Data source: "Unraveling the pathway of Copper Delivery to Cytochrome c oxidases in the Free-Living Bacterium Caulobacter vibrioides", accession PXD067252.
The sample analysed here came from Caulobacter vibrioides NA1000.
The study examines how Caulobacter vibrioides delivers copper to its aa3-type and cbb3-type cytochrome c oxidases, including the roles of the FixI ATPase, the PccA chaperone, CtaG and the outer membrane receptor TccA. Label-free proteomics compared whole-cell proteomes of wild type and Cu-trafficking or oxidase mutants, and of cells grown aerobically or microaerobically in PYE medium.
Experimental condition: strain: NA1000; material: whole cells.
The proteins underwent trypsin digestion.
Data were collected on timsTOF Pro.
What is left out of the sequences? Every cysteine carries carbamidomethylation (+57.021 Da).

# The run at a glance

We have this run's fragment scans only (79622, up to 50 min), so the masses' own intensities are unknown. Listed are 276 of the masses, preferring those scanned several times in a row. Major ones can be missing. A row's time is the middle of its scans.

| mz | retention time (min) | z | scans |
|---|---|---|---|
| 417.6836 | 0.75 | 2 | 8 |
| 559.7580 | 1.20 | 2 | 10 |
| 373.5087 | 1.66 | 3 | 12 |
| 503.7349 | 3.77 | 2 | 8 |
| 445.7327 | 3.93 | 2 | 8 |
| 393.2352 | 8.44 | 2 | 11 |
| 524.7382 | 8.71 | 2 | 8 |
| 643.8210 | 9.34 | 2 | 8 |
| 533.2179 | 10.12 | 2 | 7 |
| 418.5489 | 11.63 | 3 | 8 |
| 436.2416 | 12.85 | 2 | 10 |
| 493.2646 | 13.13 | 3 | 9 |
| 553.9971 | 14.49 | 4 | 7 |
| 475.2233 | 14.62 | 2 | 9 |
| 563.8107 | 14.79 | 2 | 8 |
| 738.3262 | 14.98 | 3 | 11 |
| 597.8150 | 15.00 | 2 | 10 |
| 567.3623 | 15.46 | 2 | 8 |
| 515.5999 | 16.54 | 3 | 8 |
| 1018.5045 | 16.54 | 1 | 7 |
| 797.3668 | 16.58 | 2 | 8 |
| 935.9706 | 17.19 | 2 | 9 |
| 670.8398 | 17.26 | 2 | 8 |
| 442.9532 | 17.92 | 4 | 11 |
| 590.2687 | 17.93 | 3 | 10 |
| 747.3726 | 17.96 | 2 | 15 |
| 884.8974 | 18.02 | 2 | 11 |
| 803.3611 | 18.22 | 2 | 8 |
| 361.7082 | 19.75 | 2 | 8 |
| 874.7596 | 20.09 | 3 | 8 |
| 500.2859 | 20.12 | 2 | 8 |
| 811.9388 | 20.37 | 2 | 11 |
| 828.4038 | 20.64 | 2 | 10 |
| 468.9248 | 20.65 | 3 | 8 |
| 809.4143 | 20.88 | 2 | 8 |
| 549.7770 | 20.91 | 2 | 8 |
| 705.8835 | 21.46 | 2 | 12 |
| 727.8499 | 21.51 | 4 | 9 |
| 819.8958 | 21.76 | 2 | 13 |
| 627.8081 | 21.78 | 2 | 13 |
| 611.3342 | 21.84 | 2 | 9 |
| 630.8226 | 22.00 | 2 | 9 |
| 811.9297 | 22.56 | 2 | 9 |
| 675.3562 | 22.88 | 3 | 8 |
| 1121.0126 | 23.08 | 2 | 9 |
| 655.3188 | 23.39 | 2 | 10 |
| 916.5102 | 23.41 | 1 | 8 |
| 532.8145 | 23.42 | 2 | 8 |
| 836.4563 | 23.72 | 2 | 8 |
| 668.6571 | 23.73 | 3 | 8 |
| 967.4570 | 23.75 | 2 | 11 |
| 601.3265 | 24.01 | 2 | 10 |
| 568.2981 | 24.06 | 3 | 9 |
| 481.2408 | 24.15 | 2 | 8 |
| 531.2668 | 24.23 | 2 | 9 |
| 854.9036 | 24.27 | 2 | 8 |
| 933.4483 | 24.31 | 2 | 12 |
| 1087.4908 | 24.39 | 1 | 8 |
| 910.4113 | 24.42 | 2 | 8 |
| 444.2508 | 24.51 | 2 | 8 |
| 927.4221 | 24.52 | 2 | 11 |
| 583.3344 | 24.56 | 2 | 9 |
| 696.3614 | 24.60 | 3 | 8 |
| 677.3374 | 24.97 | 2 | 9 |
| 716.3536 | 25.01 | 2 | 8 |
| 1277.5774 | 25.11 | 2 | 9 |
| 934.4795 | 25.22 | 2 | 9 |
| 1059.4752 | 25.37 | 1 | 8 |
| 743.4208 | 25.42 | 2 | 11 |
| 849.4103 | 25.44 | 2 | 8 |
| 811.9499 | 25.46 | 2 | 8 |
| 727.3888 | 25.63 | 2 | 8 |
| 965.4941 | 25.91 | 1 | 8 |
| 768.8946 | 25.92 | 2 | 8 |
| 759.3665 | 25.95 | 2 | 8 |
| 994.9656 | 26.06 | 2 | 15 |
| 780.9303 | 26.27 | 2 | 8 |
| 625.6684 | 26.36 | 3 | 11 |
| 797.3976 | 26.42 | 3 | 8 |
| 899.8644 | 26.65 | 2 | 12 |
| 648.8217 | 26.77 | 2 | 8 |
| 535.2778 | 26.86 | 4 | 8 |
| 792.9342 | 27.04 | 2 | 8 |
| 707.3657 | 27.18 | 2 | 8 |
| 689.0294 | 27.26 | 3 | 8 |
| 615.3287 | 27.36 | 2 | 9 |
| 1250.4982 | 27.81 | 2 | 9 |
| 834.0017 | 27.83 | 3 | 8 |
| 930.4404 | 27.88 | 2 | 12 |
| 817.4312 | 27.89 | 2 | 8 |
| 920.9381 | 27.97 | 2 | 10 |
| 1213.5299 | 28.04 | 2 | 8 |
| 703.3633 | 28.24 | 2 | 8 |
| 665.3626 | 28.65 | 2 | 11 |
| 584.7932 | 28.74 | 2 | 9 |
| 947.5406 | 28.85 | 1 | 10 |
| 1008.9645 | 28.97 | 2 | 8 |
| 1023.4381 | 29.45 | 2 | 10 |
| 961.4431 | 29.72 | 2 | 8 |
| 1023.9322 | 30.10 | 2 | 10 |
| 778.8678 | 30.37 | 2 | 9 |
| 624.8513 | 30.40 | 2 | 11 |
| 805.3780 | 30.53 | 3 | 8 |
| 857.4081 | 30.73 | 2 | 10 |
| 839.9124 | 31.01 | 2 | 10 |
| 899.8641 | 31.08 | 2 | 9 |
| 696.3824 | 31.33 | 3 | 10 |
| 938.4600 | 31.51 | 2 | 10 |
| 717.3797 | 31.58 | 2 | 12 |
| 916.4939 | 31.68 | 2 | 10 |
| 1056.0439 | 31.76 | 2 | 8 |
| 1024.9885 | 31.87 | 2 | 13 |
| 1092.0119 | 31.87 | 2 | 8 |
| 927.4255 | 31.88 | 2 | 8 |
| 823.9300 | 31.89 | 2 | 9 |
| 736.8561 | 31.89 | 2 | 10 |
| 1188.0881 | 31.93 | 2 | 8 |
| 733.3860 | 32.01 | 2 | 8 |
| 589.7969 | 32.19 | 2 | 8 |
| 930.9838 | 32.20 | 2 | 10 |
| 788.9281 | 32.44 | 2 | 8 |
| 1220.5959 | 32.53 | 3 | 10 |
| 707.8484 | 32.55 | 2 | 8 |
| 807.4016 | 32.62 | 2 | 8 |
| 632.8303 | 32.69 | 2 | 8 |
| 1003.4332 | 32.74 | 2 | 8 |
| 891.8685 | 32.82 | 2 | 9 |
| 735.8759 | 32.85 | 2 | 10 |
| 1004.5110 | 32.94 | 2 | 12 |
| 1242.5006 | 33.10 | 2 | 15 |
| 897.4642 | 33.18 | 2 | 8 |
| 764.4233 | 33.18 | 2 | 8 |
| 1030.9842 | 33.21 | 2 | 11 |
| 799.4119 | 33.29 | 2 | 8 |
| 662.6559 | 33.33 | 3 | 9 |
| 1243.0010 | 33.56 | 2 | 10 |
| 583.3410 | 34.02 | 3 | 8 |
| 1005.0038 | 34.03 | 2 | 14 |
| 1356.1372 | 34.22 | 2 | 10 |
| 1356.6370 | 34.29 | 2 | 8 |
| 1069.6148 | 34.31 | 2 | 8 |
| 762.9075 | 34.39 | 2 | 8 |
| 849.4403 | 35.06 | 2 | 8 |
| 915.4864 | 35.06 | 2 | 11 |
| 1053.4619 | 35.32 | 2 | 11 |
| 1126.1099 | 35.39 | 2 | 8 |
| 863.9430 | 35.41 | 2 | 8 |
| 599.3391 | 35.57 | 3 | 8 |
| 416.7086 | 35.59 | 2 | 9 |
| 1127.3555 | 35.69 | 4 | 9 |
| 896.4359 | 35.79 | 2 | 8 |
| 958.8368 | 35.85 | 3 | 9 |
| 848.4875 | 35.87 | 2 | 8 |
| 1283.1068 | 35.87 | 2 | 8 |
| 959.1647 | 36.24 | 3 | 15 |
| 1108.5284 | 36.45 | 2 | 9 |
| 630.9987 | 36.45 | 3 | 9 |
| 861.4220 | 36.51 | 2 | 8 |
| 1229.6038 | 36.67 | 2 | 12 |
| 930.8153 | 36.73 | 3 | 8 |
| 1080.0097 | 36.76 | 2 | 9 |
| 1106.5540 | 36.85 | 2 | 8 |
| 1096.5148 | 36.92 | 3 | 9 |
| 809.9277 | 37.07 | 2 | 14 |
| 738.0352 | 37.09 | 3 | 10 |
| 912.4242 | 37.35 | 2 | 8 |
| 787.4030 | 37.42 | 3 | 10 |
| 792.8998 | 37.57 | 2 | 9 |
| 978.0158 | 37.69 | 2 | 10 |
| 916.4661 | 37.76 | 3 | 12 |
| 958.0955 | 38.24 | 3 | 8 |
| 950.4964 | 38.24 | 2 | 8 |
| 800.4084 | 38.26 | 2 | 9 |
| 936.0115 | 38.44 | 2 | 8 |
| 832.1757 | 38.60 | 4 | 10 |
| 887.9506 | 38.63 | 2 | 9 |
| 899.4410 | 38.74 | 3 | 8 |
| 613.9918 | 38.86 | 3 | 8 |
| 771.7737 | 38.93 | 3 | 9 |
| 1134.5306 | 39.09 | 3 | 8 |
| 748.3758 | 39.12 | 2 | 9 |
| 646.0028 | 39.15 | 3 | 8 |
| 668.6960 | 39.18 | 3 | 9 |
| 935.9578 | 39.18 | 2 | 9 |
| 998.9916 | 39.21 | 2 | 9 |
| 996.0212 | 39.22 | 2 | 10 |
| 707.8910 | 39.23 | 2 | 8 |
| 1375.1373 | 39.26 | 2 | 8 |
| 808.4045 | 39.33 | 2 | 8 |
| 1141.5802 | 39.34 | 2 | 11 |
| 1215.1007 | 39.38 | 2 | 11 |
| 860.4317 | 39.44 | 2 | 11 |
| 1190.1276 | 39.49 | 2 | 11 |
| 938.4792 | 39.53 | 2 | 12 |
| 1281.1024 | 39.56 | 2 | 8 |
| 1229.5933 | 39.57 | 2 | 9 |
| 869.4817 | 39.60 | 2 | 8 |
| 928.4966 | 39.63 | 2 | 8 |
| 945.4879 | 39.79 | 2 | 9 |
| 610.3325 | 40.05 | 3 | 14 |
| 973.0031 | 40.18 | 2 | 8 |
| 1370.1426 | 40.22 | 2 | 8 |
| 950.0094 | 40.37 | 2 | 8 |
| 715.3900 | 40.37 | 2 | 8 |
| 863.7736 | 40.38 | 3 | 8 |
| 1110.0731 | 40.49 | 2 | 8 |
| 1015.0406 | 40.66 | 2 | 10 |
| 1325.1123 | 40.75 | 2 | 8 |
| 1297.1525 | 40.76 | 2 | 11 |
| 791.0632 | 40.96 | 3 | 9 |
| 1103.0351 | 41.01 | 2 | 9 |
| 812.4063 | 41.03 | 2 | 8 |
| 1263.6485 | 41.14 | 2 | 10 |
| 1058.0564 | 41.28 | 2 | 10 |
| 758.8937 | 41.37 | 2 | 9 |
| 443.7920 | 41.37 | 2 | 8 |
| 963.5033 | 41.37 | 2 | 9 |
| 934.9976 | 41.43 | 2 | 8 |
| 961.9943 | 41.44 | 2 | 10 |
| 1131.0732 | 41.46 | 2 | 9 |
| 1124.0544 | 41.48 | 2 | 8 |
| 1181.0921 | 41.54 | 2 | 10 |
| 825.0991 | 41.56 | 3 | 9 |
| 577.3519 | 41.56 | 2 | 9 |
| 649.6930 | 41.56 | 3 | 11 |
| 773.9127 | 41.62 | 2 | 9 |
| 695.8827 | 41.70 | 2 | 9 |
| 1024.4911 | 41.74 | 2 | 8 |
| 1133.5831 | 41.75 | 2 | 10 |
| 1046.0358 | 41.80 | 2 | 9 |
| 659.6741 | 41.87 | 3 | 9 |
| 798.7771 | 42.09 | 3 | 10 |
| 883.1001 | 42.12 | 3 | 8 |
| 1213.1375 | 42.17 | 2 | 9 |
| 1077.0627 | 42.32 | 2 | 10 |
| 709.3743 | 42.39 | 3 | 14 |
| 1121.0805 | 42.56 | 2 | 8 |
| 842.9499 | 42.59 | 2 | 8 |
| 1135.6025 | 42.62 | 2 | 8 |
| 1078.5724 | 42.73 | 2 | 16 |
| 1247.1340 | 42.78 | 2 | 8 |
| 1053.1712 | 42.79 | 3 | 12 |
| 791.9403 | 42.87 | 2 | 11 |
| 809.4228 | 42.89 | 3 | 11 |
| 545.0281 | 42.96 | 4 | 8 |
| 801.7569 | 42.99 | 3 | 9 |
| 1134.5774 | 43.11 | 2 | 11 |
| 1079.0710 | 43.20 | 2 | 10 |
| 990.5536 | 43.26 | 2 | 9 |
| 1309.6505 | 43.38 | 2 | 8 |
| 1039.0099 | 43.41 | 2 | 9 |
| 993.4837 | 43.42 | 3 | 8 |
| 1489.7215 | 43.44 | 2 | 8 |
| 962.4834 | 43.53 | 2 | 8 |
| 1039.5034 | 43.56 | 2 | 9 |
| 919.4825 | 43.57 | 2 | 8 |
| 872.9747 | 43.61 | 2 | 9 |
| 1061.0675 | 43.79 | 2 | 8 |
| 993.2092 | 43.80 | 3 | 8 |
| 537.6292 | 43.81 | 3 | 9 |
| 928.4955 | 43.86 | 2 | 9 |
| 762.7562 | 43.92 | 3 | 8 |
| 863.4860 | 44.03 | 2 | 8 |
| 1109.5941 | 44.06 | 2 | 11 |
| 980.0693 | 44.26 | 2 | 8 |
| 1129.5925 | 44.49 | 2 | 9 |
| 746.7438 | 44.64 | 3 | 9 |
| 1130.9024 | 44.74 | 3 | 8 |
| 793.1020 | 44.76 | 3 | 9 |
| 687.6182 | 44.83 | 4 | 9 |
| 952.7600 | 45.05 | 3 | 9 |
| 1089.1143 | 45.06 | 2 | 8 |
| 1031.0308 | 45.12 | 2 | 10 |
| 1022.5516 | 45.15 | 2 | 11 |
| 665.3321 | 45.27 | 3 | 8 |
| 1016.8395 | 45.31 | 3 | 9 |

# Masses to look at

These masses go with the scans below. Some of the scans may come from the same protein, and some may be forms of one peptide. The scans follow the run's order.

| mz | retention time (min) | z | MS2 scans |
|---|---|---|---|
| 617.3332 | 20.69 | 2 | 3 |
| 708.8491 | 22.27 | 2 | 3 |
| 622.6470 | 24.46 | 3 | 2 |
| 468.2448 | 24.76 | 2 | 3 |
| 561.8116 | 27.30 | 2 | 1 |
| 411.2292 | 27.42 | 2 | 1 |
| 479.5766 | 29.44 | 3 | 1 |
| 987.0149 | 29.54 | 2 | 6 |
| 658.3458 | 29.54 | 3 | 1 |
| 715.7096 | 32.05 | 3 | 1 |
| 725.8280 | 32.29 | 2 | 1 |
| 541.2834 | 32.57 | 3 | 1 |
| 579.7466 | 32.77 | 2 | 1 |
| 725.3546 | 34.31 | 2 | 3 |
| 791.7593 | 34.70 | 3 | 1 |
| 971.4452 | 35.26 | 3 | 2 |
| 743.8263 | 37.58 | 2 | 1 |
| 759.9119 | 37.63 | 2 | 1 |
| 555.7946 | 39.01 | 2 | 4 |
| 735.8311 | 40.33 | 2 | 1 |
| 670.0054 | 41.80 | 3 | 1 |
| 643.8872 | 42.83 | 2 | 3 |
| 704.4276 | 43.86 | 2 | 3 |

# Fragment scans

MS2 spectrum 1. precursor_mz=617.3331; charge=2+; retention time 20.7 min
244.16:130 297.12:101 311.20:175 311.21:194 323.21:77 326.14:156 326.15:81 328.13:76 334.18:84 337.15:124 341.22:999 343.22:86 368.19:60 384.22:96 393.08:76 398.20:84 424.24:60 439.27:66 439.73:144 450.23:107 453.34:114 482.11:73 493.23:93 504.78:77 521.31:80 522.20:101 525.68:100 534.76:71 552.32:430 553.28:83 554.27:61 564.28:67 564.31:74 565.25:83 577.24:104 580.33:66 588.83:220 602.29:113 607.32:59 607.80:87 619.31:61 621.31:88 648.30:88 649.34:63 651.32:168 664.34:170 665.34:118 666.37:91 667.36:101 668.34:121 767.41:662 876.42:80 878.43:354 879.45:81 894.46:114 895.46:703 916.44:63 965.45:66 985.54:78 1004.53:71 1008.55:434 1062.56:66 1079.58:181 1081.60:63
Peaks accounted for:
y(2) +PK 244.16
y(3) +P 341.22
y(5) +PN 552.32
y(7) +TN 767.41
y(8) +Q 895.46
y(9) +L 1008.55
y(9)^2 504.78
y(10) +A 1079.58
y(11)^2 +P 588.83
y(3)-H2O 323.21
y(6)-NH3 649.34
y(8)-NH3 878.43
y(10)-NH3 1062.56
b(5)-NH3 450.23
b(7)-H2O 664.34
b(9)-NH3 876.42
Top hit: GPALQTNPNPPK 99%

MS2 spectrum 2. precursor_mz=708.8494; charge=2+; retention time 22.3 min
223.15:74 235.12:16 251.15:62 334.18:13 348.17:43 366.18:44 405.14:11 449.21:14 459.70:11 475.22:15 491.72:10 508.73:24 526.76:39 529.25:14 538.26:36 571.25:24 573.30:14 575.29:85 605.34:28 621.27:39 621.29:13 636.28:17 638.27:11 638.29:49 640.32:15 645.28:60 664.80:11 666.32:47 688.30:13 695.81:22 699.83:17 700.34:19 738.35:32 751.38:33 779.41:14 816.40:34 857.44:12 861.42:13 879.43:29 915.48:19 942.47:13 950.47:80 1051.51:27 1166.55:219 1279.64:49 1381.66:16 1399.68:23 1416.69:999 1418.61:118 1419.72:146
Peaks accounted for:
y(4) 475.22
y(5) +Y 638.29
y(6) +I 751.38
y(7) +Q 879.43
y(8) +A 950.47
y(9) +T 1051.51
y(10) +D 1166.55
y(11) +I 1279.64
y(11)^2 640.32
b(2) +HI 251.15
b(3) +D 366.18
b(5) +TA 538.26
b(6) +Q 666.32
b(7) +I 779.41
b(8) +Y 942.47
y(5)-NH3 621.27
y(7)-H2O 861.42
b(3)-H2O 348.17
b(4)-H2O 449.21
a(2) 223.15
precursor-H2O^2 699.83
precursor-NH3^2 700.34
precursor 1416.69
Top hit: HIDTAQIYGNER 99%

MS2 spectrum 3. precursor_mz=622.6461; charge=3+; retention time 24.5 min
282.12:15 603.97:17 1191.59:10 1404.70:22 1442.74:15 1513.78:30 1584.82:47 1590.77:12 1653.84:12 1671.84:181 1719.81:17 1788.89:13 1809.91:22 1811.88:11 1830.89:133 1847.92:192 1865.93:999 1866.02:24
Peaks accounted for:
y(12) 1442.74
y(13) +A 1513.78
y(14) +A 1584.82
y(15) +S 1671.84
b(3) +GHS 282.12
b(12) 1191.59
b(14) +VN 1404.70
b(15) +W 1590.77
b(16) +E 1719.81
y(15)-H2O 1653.84
precursor 1865.93
Top hit: GHSAASQIRPGEVNWEK 99%

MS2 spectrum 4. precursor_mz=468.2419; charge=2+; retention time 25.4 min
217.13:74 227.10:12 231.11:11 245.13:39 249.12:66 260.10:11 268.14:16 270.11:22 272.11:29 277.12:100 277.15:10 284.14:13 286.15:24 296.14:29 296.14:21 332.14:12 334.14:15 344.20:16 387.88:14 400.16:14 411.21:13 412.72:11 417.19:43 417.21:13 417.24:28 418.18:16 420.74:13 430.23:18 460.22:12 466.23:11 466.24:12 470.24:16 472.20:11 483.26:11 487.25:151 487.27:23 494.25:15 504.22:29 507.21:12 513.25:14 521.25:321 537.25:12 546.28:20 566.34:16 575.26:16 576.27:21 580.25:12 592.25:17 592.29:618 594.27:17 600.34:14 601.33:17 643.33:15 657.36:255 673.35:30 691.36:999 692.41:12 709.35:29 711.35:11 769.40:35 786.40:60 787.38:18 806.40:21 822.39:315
Peaks accounted for:
y(4) 521.25
y(5) +A 592.29
y(6) +V 691.36
y(7) +M 822.39
b(2) +LM 245.13
b(3) +V 344.20
y(2)-NH3 286.15
y(3)-NH3 417.19
y(4)-NH3 504.22
y(5)-NH3 575.26
a(2) 217.13
int(MV) 231.11
int(ASMQ) 418.18
Top hit: LMVASMQR 99%
Further peaks fit a co-eluting peptide: FEGLGPDAK [z=2] - b(2) 277.12, b(3) 334.14, y(4) 430.23, y(5) 487.25, y(7) 657.36, y(8) 786.40

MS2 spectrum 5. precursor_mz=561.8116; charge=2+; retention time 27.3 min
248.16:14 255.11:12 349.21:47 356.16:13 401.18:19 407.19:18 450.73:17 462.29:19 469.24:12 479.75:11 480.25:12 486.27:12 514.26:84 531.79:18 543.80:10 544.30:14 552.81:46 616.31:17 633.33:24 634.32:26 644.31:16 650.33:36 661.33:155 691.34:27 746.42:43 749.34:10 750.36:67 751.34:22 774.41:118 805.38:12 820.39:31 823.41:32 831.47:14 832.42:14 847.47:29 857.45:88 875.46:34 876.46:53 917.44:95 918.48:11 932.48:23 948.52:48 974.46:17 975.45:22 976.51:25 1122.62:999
Peaks accounted for:
y(2) +TK 248.16
y(3) +T 349.21
y(4) +L 462.29
b(3) +RDE 401.18
b(4) +I 514.26
b(5) +F 661.33
b(6) +L 774.41
b(7) +T 875.46
b(8) +T 976.51
y(8)-H2O 948.52
b(2)-NH3 255.11
b(5)-NH3 644.31
b(7)-H2O 857.45
b(8)-H2O^2 479.75
b(8)-NH3^2 480.25
a(4) 486.27
a(5) 633.33
a(6) 746.42
a(7) 847.47
precursor-H2O^2 552.81
precursor 1122.62
Top hit: RDEIFLTTK 99%

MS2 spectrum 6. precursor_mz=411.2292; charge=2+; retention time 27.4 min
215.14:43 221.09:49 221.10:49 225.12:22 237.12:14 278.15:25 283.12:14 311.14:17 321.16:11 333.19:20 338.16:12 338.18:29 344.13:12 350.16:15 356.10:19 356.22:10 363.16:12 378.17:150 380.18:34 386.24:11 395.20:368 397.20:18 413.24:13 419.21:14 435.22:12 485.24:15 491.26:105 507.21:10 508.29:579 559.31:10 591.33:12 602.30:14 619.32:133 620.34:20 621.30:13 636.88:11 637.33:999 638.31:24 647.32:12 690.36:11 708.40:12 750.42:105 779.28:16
Peaks accounted for:
y(2) +YR 338.18
y(3) +G 395.20
y(4) +I 508.29
y(5) +E 637.33
y(6) +L 750.42
y(3)-NH3 378.17
y(4)-NH3 491.26
y(5)-H2O 619.32
int(GY) 221.09
int(LEI) 356.22
Top hit: ALEIGYR 99%

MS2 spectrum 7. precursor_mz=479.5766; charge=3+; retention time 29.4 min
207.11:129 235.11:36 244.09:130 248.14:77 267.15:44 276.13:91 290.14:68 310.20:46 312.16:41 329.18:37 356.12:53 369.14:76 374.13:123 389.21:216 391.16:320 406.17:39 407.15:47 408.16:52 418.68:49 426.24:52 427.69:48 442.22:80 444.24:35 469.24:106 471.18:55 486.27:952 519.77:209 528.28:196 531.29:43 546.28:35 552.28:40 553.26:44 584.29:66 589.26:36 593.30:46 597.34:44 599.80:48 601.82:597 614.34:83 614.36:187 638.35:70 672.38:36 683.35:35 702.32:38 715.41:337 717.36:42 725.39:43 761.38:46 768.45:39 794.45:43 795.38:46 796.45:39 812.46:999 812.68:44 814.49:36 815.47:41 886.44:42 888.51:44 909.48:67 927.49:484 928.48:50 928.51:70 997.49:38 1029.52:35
Peaks accounted for:
y(2) +DR 290.14
y(3) +V 389.21
y(4) +P 486.27
y(5) +K 614.36
y(6) +T 715.41
y(7) +P 812.46
y(8) +D 927.49
y(9)^2 +Q 528.28
y(10)^2 +F 601.82
b(2) +SF 235.11
y(4)-NH3 469.24
y(5)-NH3 597.34
y(7)-H2O 794.45
y(8)-H2O 909.48
y(9)-NH3^2 519.77
y(10)-NH3^2 593.30
a(2) 207.11
int(FQ) 276.13
int(PVD) 312.16
int(FQD) 391.16
int(PTKPVD) 638.35
Top hit: SFFQDPTKPVDR 99%

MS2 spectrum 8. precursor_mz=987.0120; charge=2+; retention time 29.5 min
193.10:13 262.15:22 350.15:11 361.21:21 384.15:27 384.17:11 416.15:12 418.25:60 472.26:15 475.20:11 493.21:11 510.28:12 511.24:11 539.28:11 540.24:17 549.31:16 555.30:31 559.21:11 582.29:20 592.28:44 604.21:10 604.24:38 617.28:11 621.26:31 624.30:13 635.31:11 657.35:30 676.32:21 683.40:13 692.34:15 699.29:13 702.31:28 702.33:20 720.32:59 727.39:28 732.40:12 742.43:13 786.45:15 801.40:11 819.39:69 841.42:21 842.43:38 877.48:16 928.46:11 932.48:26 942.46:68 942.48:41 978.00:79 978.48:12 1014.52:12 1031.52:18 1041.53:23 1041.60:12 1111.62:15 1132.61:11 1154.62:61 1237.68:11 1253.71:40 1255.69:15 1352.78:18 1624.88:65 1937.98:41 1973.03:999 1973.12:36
Peaks accounted for:
y(2) +SR 262.15
y(3) +V 361.21
y(4) +G 418.25
y(5) +H 555.30
y(7) +AT 727.39
y(8) +N 841.42
y(9) +T 942.48
y(10) +V 1041.53
y(11) +I 1154.62
y(12) +V 1253.71
y(13) +V 1352.78
y(16) +GSQ 1624.88
b(5) 493.21
b(6) +Q 621.26
b(7) +V 720.32
b(8) +V 819.39
b(9) +I 932.48
b(11) +VT 1132.61
y(14)-NH3^2 732.40
b(5)-H2O 475.20
b(6)-NH3 604.24
b(7)-H2O 702.33
b(8)-H2O 801.40
b(10)-NH3 1014.52
a(7) 692.34
precursor-H2O^2 978.00
precursor-NH3^2 978.48
precursor 1973.03
Top hit: GYQGSQVVIVTNATHGVSR 99%

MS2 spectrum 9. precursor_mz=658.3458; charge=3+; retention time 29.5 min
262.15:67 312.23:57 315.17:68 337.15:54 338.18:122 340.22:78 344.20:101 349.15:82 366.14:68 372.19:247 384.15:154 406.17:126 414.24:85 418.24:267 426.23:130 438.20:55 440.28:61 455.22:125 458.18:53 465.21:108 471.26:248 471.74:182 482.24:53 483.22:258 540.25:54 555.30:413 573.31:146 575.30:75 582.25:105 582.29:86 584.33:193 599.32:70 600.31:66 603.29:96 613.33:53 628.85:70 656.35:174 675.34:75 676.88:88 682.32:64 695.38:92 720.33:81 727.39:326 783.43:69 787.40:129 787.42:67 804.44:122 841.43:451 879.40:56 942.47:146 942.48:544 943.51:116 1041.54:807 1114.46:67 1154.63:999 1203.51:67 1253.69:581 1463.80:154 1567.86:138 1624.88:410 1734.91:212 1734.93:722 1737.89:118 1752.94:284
Same neutral mass as scan 8, at another charge and at about the same time. Shared peaks include scan 8's y(5), y(7), y(8), y(9), y(10), y(11), y(12) and y(16).
Peaks accounted for:
y(2) +SR 262.15
y(4) +GV 418.24
y(5) +H 555.30
y(6) +T 656.35
y(7) +A 727.39
y(8) +N 841.43
y(9) +T 942.48
y(9)^2 471.74
y(10) +V 1041.54
y(11) +I 1154.63
y(12) +V 1253.69
y(13)^2 +V 676.88
y(15) +SQ 1567.86
y(16) +G 1624.88
y(17) +Q 1752.94
b(3) +GYQ 349.15
b(4) +G 406.17
b(7) +SQV 720.33
y(3)-NH3 344.20
y(14)-NH3 1463.80
y(16)-NH3^2 804.44
y(17)-H2O 1734.93
int(VVI) 312.23
int(SQV) 315.17
int(GSQV) 372.19
int(SQVV) 414.24
Top hit: GYQGSQVVIVTNATHGVSR 99%

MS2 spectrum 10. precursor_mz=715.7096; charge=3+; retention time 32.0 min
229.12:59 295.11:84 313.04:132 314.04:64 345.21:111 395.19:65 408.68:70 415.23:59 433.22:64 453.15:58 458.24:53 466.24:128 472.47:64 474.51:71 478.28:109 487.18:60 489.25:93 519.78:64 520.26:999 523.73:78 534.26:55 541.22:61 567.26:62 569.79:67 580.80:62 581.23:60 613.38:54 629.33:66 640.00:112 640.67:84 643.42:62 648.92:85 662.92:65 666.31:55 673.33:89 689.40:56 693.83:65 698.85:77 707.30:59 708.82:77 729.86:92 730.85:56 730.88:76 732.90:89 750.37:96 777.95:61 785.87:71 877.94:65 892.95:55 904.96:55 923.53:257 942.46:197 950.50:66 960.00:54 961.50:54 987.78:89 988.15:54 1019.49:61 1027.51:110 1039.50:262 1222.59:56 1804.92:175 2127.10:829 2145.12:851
Peaks accounted for:
y(3) +PTK 345.21
y(9) 923.53
y(10)^2 +D 519.78
y(17) 1804.92
y(18)^3 +L 640.00
b(4) 478.28
b(11) 1222.59
b(13)^2 +HV 729.86
y(18)-H2O^2 950.50
precursor 2145.12
Top hit: QVLHCEALGVDHVGATLPTK 90%

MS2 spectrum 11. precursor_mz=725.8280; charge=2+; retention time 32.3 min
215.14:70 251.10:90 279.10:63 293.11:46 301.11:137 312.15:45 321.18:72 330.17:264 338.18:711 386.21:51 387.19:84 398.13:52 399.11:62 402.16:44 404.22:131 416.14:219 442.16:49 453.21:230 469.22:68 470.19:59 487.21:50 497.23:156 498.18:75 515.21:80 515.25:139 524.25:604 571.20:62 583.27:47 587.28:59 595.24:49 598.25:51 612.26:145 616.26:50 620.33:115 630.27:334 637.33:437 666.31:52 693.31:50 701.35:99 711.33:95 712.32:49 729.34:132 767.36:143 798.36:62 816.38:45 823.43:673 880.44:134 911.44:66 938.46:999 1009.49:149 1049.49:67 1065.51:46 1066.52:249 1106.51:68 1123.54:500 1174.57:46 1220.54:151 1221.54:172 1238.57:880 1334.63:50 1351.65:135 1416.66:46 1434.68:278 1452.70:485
Peaks accounted for:
y(3) +SSK 321.18
y(6) +GEI 620.33
y(7) +M[Oxidation] 767.36
y(8) +L 880.44
y(9) +E 1009.49
b(2) +DY 279.10
b(3) +Y 442.16
b(4) +E 571.20
a(2) 251.10
Top hit: DYYELM[Oxidation]GEISSK 90%

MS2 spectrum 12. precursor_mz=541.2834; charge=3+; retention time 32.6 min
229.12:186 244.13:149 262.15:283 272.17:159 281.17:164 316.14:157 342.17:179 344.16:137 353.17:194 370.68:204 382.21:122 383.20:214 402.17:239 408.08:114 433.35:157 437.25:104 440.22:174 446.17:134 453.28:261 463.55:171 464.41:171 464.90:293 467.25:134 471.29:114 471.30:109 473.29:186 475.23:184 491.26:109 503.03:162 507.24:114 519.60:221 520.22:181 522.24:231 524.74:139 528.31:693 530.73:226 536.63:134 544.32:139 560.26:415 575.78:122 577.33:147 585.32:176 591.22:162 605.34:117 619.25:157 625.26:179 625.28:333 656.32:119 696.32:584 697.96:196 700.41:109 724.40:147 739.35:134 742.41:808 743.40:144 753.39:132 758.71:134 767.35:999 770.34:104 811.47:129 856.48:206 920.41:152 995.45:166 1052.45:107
Peaks accounted for:
y(4) 471.29
y(5) +G 528.31
y(7) +DV 742.41
b(5) 625.28
b(6) +A 696.32
b(7) +A 767.35
b(9) +ID 995.45
y(2)-NH3 244.13
y(7)-H2O 724.40
a(7) 739.35
int(GPIN) 382.21
int(DVCA) 446.17
Top hit: IHDVCAAIDVGPINK 99%

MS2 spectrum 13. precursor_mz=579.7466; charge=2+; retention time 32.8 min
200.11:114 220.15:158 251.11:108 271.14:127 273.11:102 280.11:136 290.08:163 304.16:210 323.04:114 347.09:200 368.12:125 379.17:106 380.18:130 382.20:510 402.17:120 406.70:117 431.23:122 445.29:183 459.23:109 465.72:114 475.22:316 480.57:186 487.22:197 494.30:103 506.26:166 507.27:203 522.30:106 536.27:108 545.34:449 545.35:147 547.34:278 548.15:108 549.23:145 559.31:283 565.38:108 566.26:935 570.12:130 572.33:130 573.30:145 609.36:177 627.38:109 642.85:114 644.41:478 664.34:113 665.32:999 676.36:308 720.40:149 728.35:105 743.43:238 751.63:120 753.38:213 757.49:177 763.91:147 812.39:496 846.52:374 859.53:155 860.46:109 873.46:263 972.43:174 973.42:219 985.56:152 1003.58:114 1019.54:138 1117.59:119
Peaks accounted for:
y(2) +ER 304.16
y(4) +FD 566.26
y(5) +V 665.32
y(6) +F 812.39
y(6)^2 406.70
y(7) +C 972.43
y(3)-NH3 402.17
y(4)-NH3 549.23
Top hit: GECFVFDER 99%

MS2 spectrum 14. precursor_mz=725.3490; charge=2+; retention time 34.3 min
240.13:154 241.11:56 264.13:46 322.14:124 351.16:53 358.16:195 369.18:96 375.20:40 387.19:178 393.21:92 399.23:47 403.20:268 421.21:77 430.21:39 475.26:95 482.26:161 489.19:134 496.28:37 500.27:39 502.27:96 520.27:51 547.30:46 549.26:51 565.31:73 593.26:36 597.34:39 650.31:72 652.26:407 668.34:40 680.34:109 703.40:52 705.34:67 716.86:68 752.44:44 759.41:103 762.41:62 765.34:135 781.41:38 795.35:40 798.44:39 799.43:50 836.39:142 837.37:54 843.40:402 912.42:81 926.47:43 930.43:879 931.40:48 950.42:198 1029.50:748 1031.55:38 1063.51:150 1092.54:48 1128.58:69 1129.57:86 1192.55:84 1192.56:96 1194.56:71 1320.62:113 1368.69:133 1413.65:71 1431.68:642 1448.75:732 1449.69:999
Peaks accounted for:
y(4) 565.31
y(5) +D 680.34
y(6) +Y 843.40
y(7) +S 930.43
y(8) +V 1029.50
y(9) +V 1128.58
b(3) +YGT 322.14
b(4) +V 421.21
b(5) +V 520.27
y(4)-H2O 547.30
y(7)-H2O 912.42
b(4)-H2O 403.20
b(5)-H2O 502.27
a(4) 393.21
Top hit: YGTVVSYDLNYR 90%

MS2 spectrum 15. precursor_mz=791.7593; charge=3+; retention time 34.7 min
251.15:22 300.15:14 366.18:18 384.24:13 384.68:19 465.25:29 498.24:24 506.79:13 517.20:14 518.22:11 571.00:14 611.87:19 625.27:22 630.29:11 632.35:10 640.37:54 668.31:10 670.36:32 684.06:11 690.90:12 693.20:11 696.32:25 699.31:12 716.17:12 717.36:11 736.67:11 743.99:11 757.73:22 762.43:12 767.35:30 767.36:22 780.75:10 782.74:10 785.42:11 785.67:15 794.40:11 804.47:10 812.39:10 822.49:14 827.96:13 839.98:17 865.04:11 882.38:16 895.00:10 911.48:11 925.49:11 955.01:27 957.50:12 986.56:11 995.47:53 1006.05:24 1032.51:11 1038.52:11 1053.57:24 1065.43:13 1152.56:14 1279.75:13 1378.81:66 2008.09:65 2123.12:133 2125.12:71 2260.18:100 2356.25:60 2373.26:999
Against scan 12, this peptide measures about 751.43 Da heavier. Recurring here: scan 12's b(5), b(6), b(7) and b(9). Shifted by that mass: that scan's y(5) to 1279.75 (y(12) here).
Peaks accounted for:
y(9)^2 506.79
y(11)^2 +PI 611.87
y(12) +G 1279.75
y(12)^2 640.37
y(13) +V 1378.81
y(18)^2 955.01
y(19) +V 2008.09
y(20) +D 2123.12
y(21) +H 2260.18
b(2) +IH 251.15
b(3) +D 366.18
b(4) +V 465.25
b(5) +C 625.27
b(6) +A 696.32
b(7) +A 767.35
b(9) +ID 995.47
b(9)^2 498.24
precursor 2373.26
Top hit: IHDVCAAIDVGPINKVEQAPVK 99%

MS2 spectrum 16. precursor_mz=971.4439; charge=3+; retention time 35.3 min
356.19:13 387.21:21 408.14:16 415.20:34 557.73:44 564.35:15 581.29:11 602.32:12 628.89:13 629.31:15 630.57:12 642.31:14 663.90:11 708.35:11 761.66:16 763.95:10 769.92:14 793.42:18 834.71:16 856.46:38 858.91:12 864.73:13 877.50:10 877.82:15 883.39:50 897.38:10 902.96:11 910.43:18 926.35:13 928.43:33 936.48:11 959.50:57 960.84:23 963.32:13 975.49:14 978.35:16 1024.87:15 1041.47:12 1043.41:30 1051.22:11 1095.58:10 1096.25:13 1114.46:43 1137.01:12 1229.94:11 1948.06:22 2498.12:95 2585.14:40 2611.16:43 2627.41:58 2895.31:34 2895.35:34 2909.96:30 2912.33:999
Peaks accounted for:
y(8) 1043.41
y(9) +A 1114.46
y(9)^2 557.73
y(20)^2 1137.01
y(22) +PQ 2498.12
y(23) +S 2585.14
b(4) 415.20
b(8) 883.39
b(10) +AS 1041.47
a(4) 387.21
precursor 2912.33
Top hit: MPVSPQDQASPLYVEGVACPACHDQR 90%

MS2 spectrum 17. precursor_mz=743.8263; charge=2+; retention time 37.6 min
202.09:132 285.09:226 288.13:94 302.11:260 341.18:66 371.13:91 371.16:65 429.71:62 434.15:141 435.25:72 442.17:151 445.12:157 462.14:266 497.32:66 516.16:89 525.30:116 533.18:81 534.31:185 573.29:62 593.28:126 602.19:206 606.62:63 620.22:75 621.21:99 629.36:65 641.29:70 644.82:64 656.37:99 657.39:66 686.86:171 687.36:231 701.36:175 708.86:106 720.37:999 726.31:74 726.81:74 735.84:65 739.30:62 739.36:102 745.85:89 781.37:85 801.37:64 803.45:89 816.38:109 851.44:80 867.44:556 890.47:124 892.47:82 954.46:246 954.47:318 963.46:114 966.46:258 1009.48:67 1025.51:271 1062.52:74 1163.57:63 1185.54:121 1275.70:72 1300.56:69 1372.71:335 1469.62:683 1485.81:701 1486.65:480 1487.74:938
Peaks accounted for:
y(3) +M[Oxidation]LR 435.25
y(4) +V 534.31
y(6) +GE 720.37
y(7) +F 867.44
y(8) +S 954.47
y(9) +A 1025.51
y(10) +C 1185.54
y(10)^2 593.28
y(11) +D 1300.56
b(2) +WD 302.11
b(3) +C 462.14
b(4) +A 533.18
b(5) +S 620.22
y(6)-CH4SO 656.37
y(7)-CH4SO 803.45
y(8)-CH4SO 890.47
a(3) 434.15
precursor 1486.65
Top hit: WDCASFGEVM[Oxidation]LR 99%

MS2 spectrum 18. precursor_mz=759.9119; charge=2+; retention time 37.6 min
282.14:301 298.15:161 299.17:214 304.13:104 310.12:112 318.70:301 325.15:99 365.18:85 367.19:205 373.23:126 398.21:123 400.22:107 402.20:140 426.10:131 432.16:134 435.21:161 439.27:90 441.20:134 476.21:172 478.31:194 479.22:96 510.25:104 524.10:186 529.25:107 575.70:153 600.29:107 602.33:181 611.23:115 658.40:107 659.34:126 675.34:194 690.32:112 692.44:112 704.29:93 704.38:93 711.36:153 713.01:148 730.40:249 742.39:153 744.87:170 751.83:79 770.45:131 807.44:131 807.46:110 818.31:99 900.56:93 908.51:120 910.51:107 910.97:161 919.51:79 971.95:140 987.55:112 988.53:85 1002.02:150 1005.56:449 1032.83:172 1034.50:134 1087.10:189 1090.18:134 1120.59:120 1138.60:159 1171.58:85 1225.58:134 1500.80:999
Peaks accounted for:
y(6) 659.34
y(7) +A 730.40
y(9) +KF 1005.56
y(10) +D 1120.59
y(9)-H2O 987.55
y(9)-NH3 988.53
Top hit: VWIDKFADGALQR 45%

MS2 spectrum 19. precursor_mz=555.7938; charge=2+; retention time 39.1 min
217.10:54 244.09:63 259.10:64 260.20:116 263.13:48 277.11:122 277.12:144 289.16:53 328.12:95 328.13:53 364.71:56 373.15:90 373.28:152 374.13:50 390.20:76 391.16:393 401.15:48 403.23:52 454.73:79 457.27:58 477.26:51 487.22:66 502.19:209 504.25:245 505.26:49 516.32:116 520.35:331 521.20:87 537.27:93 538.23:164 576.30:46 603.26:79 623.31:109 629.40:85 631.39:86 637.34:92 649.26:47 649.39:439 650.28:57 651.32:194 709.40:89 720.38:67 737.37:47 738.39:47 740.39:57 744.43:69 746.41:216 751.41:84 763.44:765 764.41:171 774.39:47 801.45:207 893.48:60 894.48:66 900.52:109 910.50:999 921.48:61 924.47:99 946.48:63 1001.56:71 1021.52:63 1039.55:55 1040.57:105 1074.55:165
Peaks accounted for:
y(2) +LK 260.20
y(3) +L 373.28
y(4) +F 520.35
y(5) +E 649.39
y(6) +N 763.44
y(7) +F 910.50
y(8) +E 1039.55
y(5)-H2O 631.39
y(6)-NH3 746.41
y(7)-NH3 893.48
y(8)-H2O 1021.52
b(8)-H2O 946.48
int(NE) 244.09
int(EF) 277.12
int(NEFL) 504.25
int(FNEF) 538.23
y(7)-NH3 iso1 894.48
Top hit: AEFNEFLLK 99%

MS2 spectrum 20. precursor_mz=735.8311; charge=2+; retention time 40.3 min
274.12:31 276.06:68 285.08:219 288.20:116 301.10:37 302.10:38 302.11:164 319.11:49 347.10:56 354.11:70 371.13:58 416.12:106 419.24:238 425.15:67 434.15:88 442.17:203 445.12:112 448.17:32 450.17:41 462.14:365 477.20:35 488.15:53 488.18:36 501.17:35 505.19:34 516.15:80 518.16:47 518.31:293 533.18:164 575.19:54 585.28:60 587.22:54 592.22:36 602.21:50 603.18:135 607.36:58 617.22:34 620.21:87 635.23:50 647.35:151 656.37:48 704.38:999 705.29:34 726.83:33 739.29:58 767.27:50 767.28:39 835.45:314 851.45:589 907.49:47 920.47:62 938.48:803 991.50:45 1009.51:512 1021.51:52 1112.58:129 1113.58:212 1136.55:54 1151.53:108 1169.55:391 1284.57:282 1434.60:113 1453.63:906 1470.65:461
Relative to scan 17, this peptide measures about 15.99 Da lighter. Recurring here: scan 17's b(2), b(3), b(4) and b(5). Moved by the same mass: that scan's y(4) to 518.31, y(6) to 704.38, y(7) to 851.45, y(8) to 938.48, y(9) to 1009.51.
Peaks accounted for:
y(2) +LR 288.20
y(3) +M 419.24
y(4) +V 518.31
y(5) +E 647.35
y(6) +G 704.38
y(7) +F 851.45
y(8) +S 938.48
y(9) +A 1009.51
y(10) +C 1169.55
y(11) +D 1284.57
b(2) +WD 302.11
b(3) +C 462.14
b(4) +A 533.18
b(5) +S 620.21
b(6) +F 767.28
y(8)-H2O 920.47
y(9)-H2O 991.50
y(10)-H2O 1151.53
b(5)-H2O 602.21
a(2) 274.12
a(3) 434.15
a(4) 505.19
a(5) 592.22
a(6) 739.29
precursor-H2O^2 726.83
precursor 1470.65
int(CAS-H2O) 301.10
int(CAS) 319.11
int(DCA) 347.10
Top hit: WDCASFGEVMLR 99%
Further peaks fit a co-eluting peptide: FGEDDAPMTAFIR [z=2] - y(5) 607.36, b(6) 635.23, y(7) 835.45, y(9) 1021.51, y(10) 1136.55

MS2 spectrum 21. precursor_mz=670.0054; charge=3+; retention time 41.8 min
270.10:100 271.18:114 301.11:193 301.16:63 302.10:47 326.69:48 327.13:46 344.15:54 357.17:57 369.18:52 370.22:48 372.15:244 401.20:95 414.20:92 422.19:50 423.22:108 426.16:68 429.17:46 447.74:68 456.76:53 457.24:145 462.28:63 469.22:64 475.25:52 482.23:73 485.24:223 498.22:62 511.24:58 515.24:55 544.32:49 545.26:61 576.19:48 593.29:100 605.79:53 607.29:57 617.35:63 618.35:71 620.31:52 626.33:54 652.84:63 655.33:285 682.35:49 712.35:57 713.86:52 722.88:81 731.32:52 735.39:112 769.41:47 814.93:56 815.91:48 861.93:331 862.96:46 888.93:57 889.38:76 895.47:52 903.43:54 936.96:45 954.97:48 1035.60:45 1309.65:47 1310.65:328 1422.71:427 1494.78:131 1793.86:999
Peaks accounted for:
y(3) +FEK 423.22
y(7)^2 447.74
y(12) 1309.65
y(12)^2 655.33
y(13) +I 1422.71
y(16)^2 +DNA 861.93
y(17) +A 1793.86
b(4) 401.20
b(5) +N 515.24
y(17)-NH3^2 888.93
b(5)-NH3 498.22
b(7)-NH3 682.35
int(ADN) 301.11
int(ADNA) 372.15
Top hit: TLADNAIAAASDLRDSFEK 90%

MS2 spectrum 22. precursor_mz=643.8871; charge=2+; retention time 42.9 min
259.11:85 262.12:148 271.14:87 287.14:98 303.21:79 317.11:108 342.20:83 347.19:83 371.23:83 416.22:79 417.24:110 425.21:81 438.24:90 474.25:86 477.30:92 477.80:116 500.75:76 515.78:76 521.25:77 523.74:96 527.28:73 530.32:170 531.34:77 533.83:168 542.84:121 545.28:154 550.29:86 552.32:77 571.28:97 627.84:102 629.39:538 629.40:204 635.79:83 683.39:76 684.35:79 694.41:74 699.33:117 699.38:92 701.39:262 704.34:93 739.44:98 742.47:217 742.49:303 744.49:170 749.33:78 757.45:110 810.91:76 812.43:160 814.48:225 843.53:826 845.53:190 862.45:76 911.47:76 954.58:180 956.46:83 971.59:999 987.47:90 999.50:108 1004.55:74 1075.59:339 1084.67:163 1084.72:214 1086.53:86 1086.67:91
Peaks accounted for:
y(3) +ELR 417.24
y(5) +VI 629.40
y(6) +L 742.49
y(7) +T 843.53
y(8) +Q 971.59
y(9) +L 1084.67
y(9)^2 542.84
b(7) 757.45
y(8)-H2O^2 477.30
y(9)-H2O^2 533.83
b(5)-H2O 527.28
b(7)-H2O 739.44
Top hit: TTLQTLVIELR 99%

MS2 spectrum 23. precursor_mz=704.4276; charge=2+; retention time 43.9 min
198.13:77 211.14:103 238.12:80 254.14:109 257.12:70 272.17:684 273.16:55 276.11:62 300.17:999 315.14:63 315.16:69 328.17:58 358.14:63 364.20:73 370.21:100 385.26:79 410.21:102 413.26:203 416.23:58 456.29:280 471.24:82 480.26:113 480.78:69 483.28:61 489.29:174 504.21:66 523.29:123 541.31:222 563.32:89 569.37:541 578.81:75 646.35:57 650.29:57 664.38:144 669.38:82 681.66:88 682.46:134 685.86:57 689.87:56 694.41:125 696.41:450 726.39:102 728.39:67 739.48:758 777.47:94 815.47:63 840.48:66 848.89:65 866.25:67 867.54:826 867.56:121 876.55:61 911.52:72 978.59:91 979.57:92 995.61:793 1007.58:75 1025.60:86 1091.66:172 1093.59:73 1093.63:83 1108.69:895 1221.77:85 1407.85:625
Peaks accounted for:
y(2) +PR 272.17
y(3) +I 385.26
y(4) +A 456.29
y(5) +I 569.37
y(6) +I 682.46
y(7) +G 739.48
y(8) +Q 867.54
y(9) +Q 995.61
y(10) +I 1108.69
y(11) +I 1221.77
b(2) +WI 300.17
b(3) +I 413.26
b(4) +Q 541.31
b(5) +Q 669.38
b(6) +G 726.39
y(9)-NH3 978.59
y(10)-NH3 1091.66
precursor 1407.85
int(IP) 211.14
int(QQ) 257.12
int(IQQ) 370.21
Top hit: WIIQQGIIAIPR 99%

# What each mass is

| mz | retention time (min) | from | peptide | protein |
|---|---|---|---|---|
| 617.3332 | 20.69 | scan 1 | GPALQTNPNPPK | DUF2170 domain-containing protein (A0A0H3C934) |
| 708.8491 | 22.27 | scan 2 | HIDTAQIYGNER | 2,5-diketo-D-gluconic acid reductase (A0A0H3CDD0) |
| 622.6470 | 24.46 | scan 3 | GHSAASQIRPGEVNWEK | 2-dehydro-3-deoxygluconokinase (A0A0H3C7R2) |
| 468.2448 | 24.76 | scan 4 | LMVASMQR | Proline iminopeptidase (A0A0H3C4C7) |
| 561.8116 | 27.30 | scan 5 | RDEIFLTTK | 2,5-diketo-D-gluconic acid reductase (A0A0H3CDD0) |
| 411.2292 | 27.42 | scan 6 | ALEIGYR | 2,5-diketo-D-gluconic acid reductase (A0A0H3CDD0) |
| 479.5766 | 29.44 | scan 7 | SFFQDPTKPVDR | Proline iminopeptidase (A0A0H3C4C7) |
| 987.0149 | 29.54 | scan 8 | GYQGSQVVIVTNATHGVSR | Proline iminopeptidase (A0A0H3C4C7) |
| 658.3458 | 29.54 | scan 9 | GYQGSQVVIVTNATHGVSR | Proline iminopeptidase (A0A0H3C4C7) |
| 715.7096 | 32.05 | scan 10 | QVLHCEALGVDHVGATLPTK | trhO |
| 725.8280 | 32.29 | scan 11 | DYYELM[Oxidation]GEISSK | DUF2170 domain-containing protein (A0A0H3C934) |
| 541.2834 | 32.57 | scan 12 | IHDVCAAIDVGPINK | Proline iminopeptidase (A0A0H3C4C7) |
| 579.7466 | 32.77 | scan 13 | GECFVFDER | trhO |
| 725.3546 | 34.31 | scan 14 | YGTVVSYDLNYR | 2-dehydro-3-deoxygluconokinase (A0A0H3C7R2) |
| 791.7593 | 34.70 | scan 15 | IHDVCAAIDVGPINKVEQAPVK | Proline iminopeptidase (A0A0H3C4C7) |
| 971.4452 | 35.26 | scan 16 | MPVSPQDQASPLYVEGVACPACHDQR | trhO |
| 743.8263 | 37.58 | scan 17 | WDCASFGEVM[Oxidation]LR | 2-dehydro-3-deoxygluconokinase (A0A0H3C7R2) |
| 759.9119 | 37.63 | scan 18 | VWIDKFADGALQR (only a guess) | a variant or close relative of 2,5-diketo-D-gluconic acid reductase (A0A0H3CDD0), if the peptide is right |
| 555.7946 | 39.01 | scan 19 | AEFNEFLLK | DUF2170 domain-containing protein (A0A0H3C934) |
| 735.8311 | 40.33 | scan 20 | WDCASFGEVMLR | 2-dehydro-3-deoxygluconokinase (A0A0H3C7R2) |
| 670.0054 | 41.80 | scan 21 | TLADNAIAAASDLRDSFEK | DUF2170 domain-containing protein (A0A0H3C934) |
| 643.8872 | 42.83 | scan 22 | TTLQTLVIELR | DUF2170 domain-containing protein (A0A0H3C934) |
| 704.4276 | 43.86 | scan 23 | WIIQQGIIAIPR | 2,5-diketo-D-gluconic acid reductase (A0A0H3CDD0) |

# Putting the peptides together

- Scans 1, 11, 19, 21 and 22: 5 peptides of DUF2170 domain-containing protein (CCNA_02448, A0A0H3C934). These scans cover residues 56-67, 149-157 and 176-217 of its 223 residues.
- Scans 2, 5, 6 and 23: 4 peptides of 2,5-diketo-D-gluconic acid reductase (CCNA_03541, A0A0H3CDD0). These scans cover residues 37-55, 68-76 and 219-230 of its 279 residues. Scan 18 may belong here too.
- Scans 3, 14, 17 and 20: 3 peptides of 2-dehydro-3-deoxygluconokinase (CCNA_01563, A0A0H3C7R2). These scans cover residues 16-27, 128-144 and 181-192 of its 368 residues.
- Scans 4, 7, 8, 9, 12 and 15: 5 peptides of Proline iminopeptidase (CCNA_00357, A0A0H3C4C7). These scans cover residues 364-393, 420-438 and 449-460 of its 475 residues.
- Scans 10, 13 and 16: 3 peptides of tRNA uridine(34) hydroxylase (trhO, B8H3F9). These scans cover residues 227-235, 255-280 and 294-313 of its 315 residues.